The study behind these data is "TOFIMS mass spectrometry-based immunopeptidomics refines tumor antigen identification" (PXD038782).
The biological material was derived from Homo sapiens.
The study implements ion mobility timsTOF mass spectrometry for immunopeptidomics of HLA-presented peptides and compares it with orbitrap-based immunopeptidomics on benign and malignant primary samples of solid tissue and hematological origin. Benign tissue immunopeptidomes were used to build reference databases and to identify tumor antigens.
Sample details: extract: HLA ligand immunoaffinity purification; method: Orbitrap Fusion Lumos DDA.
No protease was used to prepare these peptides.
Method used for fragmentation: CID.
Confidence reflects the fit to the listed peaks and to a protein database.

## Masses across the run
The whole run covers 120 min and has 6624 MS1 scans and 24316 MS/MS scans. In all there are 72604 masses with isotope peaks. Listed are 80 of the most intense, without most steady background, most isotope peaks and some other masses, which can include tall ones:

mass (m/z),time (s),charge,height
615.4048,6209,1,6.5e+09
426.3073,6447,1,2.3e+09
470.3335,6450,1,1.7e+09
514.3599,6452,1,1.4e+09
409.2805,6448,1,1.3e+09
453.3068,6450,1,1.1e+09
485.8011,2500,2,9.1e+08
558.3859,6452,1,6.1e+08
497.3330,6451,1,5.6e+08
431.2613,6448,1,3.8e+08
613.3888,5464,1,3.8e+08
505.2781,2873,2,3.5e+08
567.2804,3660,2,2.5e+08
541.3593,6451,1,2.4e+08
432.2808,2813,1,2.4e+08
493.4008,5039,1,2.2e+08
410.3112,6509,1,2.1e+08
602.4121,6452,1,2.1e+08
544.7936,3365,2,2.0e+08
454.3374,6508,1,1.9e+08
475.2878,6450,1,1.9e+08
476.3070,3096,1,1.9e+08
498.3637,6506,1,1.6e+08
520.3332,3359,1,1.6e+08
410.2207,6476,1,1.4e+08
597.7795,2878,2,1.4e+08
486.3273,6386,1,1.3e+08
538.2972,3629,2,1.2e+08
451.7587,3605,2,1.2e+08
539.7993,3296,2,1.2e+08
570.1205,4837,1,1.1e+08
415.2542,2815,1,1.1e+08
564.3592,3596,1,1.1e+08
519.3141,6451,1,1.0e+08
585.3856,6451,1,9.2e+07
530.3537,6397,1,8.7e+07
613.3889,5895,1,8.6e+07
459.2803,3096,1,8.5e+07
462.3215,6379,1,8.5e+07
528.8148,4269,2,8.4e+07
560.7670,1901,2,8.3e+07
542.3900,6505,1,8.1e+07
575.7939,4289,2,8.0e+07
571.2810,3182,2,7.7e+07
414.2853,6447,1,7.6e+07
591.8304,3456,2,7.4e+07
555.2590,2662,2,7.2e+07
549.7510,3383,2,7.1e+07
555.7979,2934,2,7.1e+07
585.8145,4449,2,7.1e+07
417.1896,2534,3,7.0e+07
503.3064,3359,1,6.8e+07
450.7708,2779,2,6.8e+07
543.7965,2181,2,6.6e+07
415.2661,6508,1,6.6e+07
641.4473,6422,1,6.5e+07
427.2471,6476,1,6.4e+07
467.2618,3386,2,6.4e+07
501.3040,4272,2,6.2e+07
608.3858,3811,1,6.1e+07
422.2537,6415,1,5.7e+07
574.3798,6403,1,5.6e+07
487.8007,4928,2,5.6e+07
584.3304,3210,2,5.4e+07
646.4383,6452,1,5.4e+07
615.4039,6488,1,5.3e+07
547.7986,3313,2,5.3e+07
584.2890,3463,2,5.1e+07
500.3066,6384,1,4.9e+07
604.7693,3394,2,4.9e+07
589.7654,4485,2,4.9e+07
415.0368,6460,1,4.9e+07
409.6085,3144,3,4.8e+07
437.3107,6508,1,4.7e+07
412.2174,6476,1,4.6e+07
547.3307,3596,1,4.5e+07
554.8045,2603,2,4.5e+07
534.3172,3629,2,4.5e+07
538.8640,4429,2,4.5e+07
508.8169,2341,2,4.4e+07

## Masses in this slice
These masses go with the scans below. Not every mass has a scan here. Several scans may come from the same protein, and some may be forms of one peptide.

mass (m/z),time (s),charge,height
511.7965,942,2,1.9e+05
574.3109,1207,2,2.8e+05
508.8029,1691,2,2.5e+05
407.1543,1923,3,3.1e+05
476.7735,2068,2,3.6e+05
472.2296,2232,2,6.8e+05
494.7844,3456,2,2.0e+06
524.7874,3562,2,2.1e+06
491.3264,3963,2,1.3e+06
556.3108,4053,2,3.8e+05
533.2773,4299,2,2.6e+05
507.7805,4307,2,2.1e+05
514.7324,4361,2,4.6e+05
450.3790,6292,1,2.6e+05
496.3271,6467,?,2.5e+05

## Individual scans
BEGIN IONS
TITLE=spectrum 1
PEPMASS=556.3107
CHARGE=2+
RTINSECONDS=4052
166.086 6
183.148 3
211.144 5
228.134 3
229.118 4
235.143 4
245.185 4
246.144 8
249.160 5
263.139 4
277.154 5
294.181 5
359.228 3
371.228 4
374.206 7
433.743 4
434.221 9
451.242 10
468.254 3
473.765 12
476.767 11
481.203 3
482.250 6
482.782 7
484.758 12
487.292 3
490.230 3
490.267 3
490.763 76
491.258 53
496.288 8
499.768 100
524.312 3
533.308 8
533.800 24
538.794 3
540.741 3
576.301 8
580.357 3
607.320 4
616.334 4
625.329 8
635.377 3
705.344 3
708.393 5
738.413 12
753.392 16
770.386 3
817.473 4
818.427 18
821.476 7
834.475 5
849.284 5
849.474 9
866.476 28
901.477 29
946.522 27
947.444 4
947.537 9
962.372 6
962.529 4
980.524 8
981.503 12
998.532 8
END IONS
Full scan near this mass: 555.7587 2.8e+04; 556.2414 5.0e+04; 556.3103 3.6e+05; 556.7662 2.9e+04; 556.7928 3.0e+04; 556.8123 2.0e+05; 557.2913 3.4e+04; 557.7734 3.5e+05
Leading candidate: LPYLEHLNL
Confidence: 99%
Peak assignments: 246.144 [y2] | 359.228 [y3] | 496.288 [y4] | 625.329 [y5] | 738.413 [y6] | 901.477 [y7] | 451.242 [y7 2+] | 998.532 [y8] | 499.768 [y8 2+] | 211.144 [b2] | 374.206 [b3] | 487.292 [b4] | 616.334 [b5] | 753.392 [b6] | 866.476 [b7] | 433.743 [b7 2+] | 980.524 [b8] | 490.763 [b8 2+] | 228.134 [y2-H2O] | 229.118 [y2-NH3] | 607.320 [y5-H2O] | 981.503 [y8-NH3] | 491.258 [y8-NH3 2+] | 482.250 [b8-NH3 2+] | 183.148 [a2] | 249.160 [int YL-CO] | 277.154 [int YL]
Probably co-isolated: VYDVVELKF, charge 2, m/z 556.31; its peaks: 166.086 [y1] | 263.139 [b2] | 294.181 [y2] | 576.301 [b5] | 635.377 [y5] | 705.344 [b6] | 818.427 [b7] | 849.474 [y7] | 946.522 [b8]

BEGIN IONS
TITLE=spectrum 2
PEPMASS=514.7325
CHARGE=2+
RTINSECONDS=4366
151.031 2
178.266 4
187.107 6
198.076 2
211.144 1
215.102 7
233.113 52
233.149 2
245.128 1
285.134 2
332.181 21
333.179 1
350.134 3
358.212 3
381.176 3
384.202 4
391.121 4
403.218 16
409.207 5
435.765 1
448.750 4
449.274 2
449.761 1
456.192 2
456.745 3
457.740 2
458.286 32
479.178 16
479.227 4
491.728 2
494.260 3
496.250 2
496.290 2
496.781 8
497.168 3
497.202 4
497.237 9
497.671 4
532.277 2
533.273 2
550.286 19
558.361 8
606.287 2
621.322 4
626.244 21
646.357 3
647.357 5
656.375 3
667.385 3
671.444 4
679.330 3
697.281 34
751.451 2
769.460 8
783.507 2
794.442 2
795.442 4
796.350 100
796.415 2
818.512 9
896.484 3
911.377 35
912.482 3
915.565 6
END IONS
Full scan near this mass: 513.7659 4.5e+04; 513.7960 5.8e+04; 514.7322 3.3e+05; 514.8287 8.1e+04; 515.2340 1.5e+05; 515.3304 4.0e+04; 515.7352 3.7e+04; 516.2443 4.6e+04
Leading candidate: DAYEFAVDV
Confidence: 99%
Peak assignments: 233.113 [y2] | 332.181 [y3] | 403.218 [y4] | 550.286 [y5] | 679.330 [y6] | 350.134 [b3] | 479.178 [b4] | 626.244 [b5] | 697.281 [b6] | 796.350 [b7] | 911.377 [b8] | 215.102 [y2-H2O] | 532.277 [y5-H2O]
Probably co-isolated: IPFLGAGIKI, charge 2, m/z 514.83; its peaks: 211.144 [b2] | 358.212 [b3] | 558.361 [y6] | 656.375 [b7] | 671.444 [y7] | 769.460 [b8] | 818.512 [y8] | 915.565 [y9]

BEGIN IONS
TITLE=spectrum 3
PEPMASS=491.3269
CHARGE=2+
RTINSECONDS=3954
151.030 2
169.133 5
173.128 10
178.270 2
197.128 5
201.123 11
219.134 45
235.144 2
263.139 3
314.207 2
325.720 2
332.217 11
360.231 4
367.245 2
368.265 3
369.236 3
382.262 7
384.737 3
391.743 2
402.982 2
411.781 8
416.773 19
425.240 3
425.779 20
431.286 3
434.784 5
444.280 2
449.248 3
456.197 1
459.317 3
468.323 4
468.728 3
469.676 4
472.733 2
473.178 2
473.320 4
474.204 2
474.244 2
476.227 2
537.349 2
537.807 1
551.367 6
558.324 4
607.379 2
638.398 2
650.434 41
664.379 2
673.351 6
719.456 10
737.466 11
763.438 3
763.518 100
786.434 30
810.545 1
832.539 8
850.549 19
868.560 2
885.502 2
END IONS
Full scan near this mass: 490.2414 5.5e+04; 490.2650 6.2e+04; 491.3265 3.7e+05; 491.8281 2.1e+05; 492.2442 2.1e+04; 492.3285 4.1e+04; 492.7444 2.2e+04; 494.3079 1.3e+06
Leading candidate: IPRLAVISI
Confidence: 90%
Could also be: LPRLGLLSL (prob. 10%)
The fragments do not clearly separate these candidates.
Peak assignments for the first candidate: 219.134 [y2] | 332.217 [y3] | 431.286 [y4] | 868.560 [y8] | 434.784 [y8 2+] | 367.245 [b3] | 551.367 [b5] | 650.434 [b6] | 325.720 [b6 2+] | 763.518 [b7] | 382.262 [b7 2+] | 850.549 [b8] | 425.779 [b8 2+] | 201.123 [y2-H2O] | 314.207 [y3-H2O] | 832.539 [b8-H2O] | 416.773 [b8-H2O 2+] | 537.349 [int PRLAV]

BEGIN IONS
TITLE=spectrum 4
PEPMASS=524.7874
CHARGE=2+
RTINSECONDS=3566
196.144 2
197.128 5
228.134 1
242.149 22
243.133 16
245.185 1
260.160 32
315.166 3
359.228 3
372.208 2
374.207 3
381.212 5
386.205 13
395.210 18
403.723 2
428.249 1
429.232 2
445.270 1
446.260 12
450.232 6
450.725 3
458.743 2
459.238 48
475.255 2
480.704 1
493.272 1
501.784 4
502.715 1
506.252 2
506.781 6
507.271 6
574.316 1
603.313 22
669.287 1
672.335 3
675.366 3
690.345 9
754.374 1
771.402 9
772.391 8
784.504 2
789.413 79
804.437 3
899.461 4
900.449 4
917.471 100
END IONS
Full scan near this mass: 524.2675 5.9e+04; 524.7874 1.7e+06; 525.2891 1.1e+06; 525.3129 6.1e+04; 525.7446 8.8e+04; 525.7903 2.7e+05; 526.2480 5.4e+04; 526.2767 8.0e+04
Leading candidate: LPYTQSVQI
Confidence: 95%
Peak assignments: 260.160 [y2] | 359.228 [y3] | 446.260 [y4] | 574.316 [y5] | 675.366 [y6] | 374.207 [b3] | 475.255 [b4] | 603.313 [b5] | 690.345 [b6] | 789.413 [b7] | 917.471 [b8] | 242.149 [y2-H2O] | 243.133 [y2-NH3] | 428.249 [y4-H2O] | 429.232 [y4-NH3] | 672.335 [b6-H2O] | 771.402 [b7-H2O] | 772.391 [b7-NH3] | 899.461 [b8-H2O] | 900.449 [b8-NH3] | 228.134 [int VQ] | 315.166 [int QSV]

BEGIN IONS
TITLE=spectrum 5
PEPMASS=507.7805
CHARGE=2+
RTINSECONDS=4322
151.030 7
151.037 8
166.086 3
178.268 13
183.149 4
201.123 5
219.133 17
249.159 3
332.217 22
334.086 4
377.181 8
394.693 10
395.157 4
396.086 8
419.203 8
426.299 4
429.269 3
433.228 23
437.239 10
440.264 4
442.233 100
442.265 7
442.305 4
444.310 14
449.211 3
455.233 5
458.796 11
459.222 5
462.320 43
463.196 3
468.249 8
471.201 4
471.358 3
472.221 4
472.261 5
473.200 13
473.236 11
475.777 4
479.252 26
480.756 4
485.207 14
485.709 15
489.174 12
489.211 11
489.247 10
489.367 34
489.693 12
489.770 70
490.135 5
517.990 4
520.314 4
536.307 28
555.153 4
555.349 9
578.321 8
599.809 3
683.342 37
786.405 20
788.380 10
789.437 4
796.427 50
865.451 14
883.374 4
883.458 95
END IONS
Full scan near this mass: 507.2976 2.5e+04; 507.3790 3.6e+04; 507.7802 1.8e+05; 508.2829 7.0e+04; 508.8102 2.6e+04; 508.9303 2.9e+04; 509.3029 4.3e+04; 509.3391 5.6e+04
Leading candidate: LPPEVM[+15.9949]LSI
Confidence: 99%
Peak assignments: 219.133 [y2] | 332.217 [y3] | 479.252 [y4] | 578.321 [y5] | 437.239 [b4] | 536.307 [b5] | 683.342 [b6] | 796.427 [b7] | 883.458 [b8] | 201.123 [y2-H2O] | 786.405 [y7-H2O] | 865.451 [b8-H2O] | 183.149 [a2] | 475.777 [precursor-CH4SO 2+]

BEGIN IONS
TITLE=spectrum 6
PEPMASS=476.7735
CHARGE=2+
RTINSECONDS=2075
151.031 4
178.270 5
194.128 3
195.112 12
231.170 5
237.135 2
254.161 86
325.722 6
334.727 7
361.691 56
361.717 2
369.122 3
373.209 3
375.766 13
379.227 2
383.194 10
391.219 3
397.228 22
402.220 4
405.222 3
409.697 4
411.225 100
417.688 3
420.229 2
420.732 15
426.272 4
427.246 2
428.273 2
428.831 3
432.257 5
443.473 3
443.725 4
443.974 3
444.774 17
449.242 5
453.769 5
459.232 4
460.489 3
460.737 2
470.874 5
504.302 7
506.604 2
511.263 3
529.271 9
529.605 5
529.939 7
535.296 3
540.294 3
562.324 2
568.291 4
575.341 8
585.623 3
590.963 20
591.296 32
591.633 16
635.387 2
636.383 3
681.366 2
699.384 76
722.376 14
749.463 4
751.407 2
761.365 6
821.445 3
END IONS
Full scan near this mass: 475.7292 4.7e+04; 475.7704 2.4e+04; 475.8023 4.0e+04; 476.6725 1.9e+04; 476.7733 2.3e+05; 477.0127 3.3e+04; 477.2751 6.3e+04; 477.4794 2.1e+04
Leading candidate: RPHLAM[+15.9949]VL
Confidence: 98%
Peak assignments: 231.170 [y2] | 449.242 [y4] | 562.324 [y5] | 699.384 [y6] | 254.161 [b2] | 391.219 [b3] | 504.302 [b4] | 575.341 [b5] | 722.376 [b6] | 361.691 [b6 2+] | 821.445 [b7] | 411.225 [b7 2+] | 635.387 [y6-CH4SO] | 237.135 [b2-NH3] | 373.209 [b3-H2O] | 402.220 [b7-H2O 2+] | 444.774 [precursor-CH4SO 2+]

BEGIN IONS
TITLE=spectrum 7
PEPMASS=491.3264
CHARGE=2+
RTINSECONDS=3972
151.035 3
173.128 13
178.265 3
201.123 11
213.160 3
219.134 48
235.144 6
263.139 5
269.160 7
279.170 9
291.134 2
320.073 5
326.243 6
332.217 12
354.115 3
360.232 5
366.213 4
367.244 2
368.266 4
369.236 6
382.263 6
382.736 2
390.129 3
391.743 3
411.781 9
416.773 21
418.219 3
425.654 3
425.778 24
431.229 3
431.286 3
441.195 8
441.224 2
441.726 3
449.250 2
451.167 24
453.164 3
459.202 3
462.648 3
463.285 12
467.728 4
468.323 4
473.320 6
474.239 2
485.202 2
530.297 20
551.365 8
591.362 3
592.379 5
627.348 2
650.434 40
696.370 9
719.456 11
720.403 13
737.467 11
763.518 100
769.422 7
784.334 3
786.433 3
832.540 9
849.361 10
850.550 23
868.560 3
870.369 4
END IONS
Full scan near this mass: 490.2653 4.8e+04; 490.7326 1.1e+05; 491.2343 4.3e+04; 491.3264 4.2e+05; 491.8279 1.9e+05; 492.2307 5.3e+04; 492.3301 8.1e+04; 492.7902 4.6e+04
The same precursor as scan 3 and at about the same time. Recurring here: scan 3's b7, b7 2+, b8, b8 2+, y2, y3, y4 and y8.
Leading candidate: IPRLAVISI
Confidence: 98%
Peak assignments: 219.134 [y2] | 332.217 [y3] | 431.286 [y4] | 868.560 [y8] | 367.244 [b3] | 551.365 [b5] | 650.434 [b6] | 763.518 [b7] | 382.263 [b7 2+] | 850.550 [b8] | 425.778 [b8 2+] | 201.123 [y2-H2O] | 832.540 [b8-H2O] | 416.773 [b8-H2O 2+] | 213.160 [int VI]

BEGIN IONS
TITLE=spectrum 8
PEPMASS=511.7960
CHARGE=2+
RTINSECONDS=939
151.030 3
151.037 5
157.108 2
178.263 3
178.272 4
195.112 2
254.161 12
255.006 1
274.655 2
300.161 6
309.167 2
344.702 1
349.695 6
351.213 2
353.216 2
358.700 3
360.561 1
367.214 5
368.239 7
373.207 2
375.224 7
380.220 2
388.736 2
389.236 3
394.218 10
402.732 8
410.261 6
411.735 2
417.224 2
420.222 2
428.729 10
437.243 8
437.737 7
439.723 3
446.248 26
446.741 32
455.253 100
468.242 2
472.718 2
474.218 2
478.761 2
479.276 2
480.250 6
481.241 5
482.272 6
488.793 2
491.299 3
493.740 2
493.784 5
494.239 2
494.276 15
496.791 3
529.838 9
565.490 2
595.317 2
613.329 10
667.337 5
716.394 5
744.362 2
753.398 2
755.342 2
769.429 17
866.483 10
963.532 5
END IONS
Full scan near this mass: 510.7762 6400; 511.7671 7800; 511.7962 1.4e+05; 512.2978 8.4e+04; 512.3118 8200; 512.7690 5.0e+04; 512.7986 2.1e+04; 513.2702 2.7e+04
Leading candidate: RPRHSVASL
Confidence: 98%
Peak assignments: 389.236 [y4] | 613.329 [y6] | 769.429 [y7] | 866.483 [y8] | 254.161 [b2] | 410.261 [b3] | 367.214 [b6 2+] | 402.732 [b7 2+] | 446.248 [b8 2+] | 595.317 [y6-H2O] | 309.167 [b5-NH3 2+] | 716.394 [b6-NH3] | 358.700 [b6-NH3 2+] | 394.218 [b7-NH3 2+] | 437.243 [b8-H2O 2+] | 437.737 [b8-NH3 2+]

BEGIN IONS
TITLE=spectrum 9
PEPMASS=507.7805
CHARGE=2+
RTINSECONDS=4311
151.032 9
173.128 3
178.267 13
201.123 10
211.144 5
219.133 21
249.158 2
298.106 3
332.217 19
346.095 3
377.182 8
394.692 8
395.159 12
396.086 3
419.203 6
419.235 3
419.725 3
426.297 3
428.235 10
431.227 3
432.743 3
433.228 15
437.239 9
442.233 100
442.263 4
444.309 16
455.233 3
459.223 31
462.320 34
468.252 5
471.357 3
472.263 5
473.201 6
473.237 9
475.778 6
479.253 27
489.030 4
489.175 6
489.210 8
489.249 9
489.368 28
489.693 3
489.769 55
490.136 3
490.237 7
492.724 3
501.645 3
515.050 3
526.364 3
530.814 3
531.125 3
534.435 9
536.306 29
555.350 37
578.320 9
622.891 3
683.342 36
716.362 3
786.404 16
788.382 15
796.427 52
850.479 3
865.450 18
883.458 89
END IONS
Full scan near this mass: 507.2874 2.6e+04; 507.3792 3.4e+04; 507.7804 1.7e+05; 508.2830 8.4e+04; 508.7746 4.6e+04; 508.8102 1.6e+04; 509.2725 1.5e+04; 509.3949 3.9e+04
Same precursor as scan 5 and at about the same time. Shared peaks include that scan's b5, b6, b7, b8, y2, y3, y4 and y5.
Leading candidate: LPPEVM[+15.9949]LSI
Confidence: 99%
Peak assignments: 219.133 [y2] | 332.217 [y3] | 479.253 [y4] | 578.320 [y5] | 211.144 [b2] | 437.239 [b4] | 536.306 [b5] | 683.342 [b6] | 796.427 [b7] | 883.458 [b8] | 201.123 [y2-H2O] | 786.404 [y7-H2O] | 865.450 [b8-H2O] | 475.778 [precursor-CH4SO 2+]

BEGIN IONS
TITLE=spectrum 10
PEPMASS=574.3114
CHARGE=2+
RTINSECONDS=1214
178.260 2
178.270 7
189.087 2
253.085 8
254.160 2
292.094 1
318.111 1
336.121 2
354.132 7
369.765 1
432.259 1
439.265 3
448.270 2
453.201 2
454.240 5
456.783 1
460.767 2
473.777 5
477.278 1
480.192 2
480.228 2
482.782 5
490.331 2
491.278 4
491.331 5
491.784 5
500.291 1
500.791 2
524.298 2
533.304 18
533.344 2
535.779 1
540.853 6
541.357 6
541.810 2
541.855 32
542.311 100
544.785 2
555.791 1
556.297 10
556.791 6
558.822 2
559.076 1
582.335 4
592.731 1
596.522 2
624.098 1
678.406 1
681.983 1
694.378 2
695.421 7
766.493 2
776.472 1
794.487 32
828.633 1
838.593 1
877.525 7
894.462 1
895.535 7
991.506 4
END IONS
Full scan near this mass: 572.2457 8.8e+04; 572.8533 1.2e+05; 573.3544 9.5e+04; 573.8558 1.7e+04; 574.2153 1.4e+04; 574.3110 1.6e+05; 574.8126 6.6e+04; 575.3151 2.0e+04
Leading candidate: RPAEKLVTSM[+15.9949]
Confidence: 99%
Peak assignments: 253.085 [y2] | 354.132 [y3] | 453.201 [y4] | 694.378 [y6] | 894.462 [y8] | 991.506 [y9] | 254.160 [b2] | 454.240 [b4] | 582.335 [b5] | 695.421 [b6] | 794.487 [b7] | 895.535 [b8] | 448.270 [b8 2+] | 491.784 [b9 2+] | 189.087 [y2-CH4SO] | 336.121 [y3-H2O] | 776.472 [b7-H2O] | 877.525 [b8-H2O] | 439.265 [b8-H2O 2+] | 482.782 [b9-H2O 2+] | 766.493 [a7] | 542.311 [precursor-CH4SO 2+]

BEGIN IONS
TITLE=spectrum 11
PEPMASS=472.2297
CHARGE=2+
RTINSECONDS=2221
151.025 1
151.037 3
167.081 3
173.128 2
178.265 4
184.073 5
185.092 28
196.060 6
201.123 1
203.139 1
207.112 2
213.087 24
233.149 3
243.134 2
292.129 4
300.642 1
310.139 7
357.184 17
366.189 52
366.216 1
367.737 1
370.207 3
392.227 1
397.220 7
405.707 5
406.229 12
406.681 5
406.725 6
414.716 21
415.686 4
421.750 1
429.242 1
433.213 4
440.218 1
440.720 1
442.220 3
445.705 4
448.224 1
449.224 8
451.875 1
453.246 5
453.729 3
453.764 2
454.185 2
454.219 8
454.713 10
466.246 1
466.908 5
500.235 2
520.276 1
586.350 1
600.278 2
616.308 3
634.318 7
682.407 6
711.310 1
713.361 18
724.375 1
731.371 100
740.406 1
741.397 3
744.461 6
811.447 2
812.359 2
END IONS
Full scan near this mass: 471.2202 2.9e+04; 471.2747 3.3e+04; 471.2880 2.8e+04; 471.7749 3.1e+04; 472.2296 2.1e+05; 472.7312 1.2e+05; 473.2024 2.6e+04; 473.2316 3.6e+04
Leading candidate: DPPYTHTI
Confidence: 99%
Peak assignments: 233.149 [y2] | 370.207 [y3] | 634.318 [y5] | 731.371 [y6] | 366.189 [y6 2+] | 414.716 [y7 2+] | 213.087 [b2] | 310.139 [b3] | 711.310 [b6] | 812.359 [b7] | 406.681 [b7 2+] | 453.246 [y4-H2O] | 616.308 [y5-H2O] | 713.361 [y6-H2O] | 357.184 [y6-H2O 2+] | 405.707 [y7-H2O 2+] | 292.129 [b3-H2O] | 185.092 [a2] | 600.278 [int PYTHT]

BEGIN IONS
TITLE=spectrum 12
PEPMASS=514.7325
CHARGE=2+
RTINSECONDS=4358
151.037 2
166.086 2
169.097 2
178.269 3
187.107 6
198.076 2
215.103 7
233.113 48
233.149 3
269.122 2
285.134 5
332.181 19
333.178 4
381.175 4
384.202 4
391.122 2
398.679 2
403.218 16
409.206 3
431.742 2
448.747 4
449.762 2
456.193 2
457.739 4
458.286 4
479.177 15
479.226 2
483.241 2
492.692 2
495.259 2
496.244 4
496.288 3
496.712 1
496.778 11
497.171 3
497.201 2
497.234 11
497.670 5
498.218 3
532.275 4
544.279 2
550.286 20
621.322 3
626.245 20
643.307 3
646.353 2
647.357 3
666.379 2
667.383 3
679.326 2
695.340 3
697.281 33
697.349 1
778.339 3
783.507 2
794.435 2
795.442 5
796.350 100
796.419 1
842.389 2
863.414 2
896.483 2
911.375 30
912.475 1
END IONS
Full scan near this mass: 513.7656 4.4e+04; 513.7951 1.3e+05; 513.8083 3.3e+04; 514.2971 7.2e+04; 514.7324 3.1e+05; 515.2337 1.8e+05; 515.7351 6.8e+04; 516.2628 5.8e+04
Same precursor as scan 2 and at about the same time. Shared peaks include scan 2's b6, b7, b8, y2, y3, y4, y5 and y6.
Leading candidate: DAYEFAVDV
Confidence: 99%
Peak assignments: 233.113 [y2] | 332.181 [y3] | 403.218 [y4] | 550.286 [y5] | 679.326 [y6] | 842.389 [y7] | 479.177 [b4] | 626.245 [b5] | 697.281 [b6] | 796.350 [b7] | 911.375 [b8] | 215.103 [y2-H2O] | 532.275 [y5-H2O] | 778.339 [b7-H2O]

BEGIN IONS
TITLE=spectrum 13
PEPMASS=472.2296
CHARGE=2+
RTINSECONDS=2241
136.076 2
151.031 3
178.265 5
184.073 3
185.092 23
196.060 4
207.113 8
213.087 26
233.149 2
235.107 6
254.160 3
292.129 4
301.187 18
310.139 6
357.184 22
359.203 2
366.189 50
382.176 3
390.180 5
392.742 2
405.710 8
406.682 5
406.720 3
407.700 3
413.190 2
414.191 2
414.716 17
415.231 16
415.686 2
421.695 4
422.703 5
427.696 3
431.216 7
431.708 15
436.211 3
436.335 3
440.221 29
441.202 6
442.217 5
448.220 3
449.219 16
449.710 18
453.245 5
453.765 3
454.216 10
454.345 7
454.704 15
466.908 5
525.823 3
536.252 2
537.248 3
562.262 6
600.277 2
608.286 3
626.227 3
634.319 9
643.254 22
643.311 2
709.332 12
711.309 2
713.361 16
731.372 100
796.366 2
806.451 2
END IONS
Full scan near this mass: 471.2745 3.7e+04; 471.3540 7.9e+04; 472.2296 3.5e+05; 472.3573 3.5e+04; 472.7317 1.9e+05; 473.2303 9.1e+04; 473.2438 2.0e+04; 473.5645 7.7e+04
The same precursor as scan 11 and at about the same time. Shared peaks include that scan's b3, b6, b7 2+, y2, y5, y6, y6 2+ and y7 2+.
Leading candidate: DPPYTHTI
Confidence: 99%
Peak assignments: 233.149 [y2] | 634.319 [y5] | 731.372 [y6] | 366.189 [y6 2+] | 414.716 [y7 2+] | 213.087 [b2] | 310.139 [b3] | 711.309 [b6] | 406.682 [b7 2+] | 453.245 [y4-H2O] | 713.361 [y6-H2O] | 357.184 [y6-H2O 2+] | 405.710 [y7-H2O 2+] | 292.129 [b3-H2O] | 185.092 [a2] | 600.277 [int PYTHT] | 136.076 [Imm-Y]

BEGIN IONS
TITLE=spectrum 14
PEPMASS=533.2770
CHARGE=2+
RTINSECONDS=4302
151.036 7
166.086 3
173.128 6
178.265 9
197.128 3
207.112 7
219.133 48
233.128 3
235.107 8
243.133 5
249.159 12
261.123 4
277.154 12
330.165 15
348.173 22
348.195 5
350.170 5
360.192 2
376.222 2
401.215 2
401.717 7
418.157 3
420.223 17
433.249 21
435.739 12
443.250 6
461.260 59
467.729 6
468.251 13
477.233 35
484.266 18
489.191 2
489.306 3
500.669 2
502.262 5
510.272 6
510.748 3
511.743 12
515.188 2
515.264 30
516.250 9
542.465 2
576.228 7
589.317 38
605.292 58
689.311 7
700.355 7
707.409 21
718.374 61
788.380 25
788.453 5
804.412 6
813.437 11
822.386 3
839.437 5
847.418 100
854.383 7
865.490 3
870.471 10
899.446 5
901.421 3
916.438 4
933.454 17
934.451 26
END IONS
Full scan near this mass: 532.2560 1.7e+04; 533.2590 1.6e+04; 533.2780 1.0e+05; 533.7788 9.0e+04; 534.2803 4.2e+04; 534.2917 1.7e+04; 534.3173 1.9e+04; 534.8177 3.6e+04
Leading candidate: AYLEQLESL
Confidence: 99%
Peak assignments: 219.133 [y2] | 348.173 [y3] | 461.260 [y4] | 589.317 [y5] | 235.107 [b2] | 348.195 [b3] | 477.233 [b4] | 605.292 [b5] | 718.374 [b6] | 847.418 [b7] | 934.451 [b8] | 330.165 [y3-H2O] | 443.250 [y4-H2O] | 813.437 [y7-H2O] | 916.438 [b8-H2O] | 207.112 [a2] | 243.133 [int LE] | 249.159 [int YL-CO] | 277.154 [int YL]

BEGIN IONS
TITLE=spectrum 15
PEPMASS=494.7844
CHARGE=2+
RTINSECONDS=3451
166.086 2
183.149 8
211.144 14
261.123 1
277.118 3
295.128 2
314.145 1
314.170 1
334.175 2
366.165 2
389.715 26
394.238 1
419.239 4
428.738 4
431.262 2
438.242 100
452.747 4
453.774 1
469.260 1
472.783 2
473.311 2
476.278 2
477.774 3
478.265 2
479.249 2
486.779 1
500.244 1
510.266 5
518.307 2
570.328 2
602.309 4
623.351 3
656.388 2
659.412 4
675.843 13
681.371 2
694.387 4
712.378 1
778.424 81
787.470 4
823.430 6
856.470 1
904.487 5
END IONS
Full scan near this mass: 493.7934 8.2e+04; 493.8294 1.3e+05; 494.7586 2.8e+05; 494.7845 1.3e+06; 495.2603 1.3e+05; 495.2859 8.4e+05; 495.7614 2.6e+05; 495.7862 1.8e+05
Leading candidate: IPPYVPRF
Confidence: 99%
Peak assignments: 166.086 [y1] | 419.239 [y3] | 518.307 [y4] | 681.371 [y5] | 778.424 [y6] | 389.715 [y6 2+] | 438.242 [y7 2+] | 211.144 [b2] | 570.328 [b5] | 183.149 [a2] | 261.123 [int PY]

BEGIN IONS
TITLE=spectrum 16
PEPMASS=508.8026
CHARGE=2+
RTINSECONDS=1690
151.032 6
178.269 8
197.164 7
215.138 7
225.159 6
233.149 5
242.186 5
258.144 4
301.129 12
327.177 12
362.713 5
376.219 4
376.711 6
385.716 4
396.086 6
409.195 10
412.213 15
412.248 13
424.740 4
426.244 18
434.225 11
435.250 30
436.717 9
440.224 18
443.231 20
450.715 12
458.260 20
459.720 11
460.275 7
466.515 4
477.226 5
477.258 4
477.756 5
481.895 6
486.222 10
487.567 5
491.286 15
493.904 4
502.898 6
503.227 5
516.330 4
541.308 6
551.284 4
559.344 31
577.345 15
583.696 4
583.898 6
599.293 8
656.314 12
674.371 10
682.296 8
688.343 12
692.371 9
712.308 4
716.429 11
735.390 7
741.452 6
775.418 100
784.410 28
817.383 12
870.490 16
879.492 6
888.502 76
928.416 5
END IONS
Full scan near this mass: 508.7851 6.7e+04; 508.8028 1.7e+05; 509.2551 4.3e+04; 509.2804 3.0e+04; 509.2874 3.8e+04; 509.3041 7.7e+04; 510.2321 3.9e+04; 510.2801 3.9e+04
Leading candidate: KITDVALEK
Confidence: 98%
Peak assignments: 460.275 [y4] | 559.344 [y5] | 674.371 [y6] | 775.418 [y7] | 888.502 [y8] | 242.186 [b2] | 458.260 [b4] | 741.452 [b7] | 870.490 [b8] | 258.144 [y2-H2O] | 225.159 [b2-NH3] | 362.713 [b7-NH3 2+]

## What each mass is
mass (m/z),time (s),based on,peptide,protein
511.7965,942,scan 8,RPRHSVASL,KDM5A
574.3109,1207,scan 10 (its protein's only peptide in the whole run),RPAEKLVTSM[+15.9949],LAMB3 (rests on one peptide)
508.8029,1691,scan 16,KITDVALEK,FBXL5
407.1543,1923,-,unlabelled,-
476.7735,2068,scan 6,RPHLAM[+15.9949]VL,SEC16A
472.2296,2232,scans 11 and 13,DPPYTHTI,EPS8
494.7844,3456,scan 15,IPPYVPRF,EPS8
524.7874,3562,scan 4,LPYTQSVQI,AKAP1
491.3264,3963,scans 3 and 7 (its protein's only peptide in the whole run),IPRLAVISI,ADCY8 (rests on one peptide)
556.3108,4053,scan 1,LPYLEHLNL,FBXL5
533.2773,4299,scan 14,AYLEQLESL,KDM5A
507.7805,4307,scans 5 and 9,LPPEVM[+15.9949]LSI,FBXL5
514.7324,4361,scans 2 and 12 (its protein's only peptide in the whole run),DAYEFAVDV,HSPB7 (rests on one peptide)
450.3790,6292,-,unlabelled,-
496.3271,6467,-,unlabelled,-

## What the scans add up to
- Scans 1, 5, 9 and 16: 3 peptides of F-box/LRR-repeat protein 5 (FBXL5, Q9UKA1). These scans cover residues 208-216, 395-403 and 625-633 of its 691 residues.
- Scans 8 and 14: 2 peptides of Lysine-specific demethylase 5A (KDM5A, P29375). These scans cover residues 966-974 and 1018-1026 of its 1690 residues.
- Scans 11, 13 and 15: 2 peptides of Epidermal growth factor receptor kinase substrate 8 (EPS8, Q12929). These scans cover residues 426-433 and 599-606 of its 822 residues.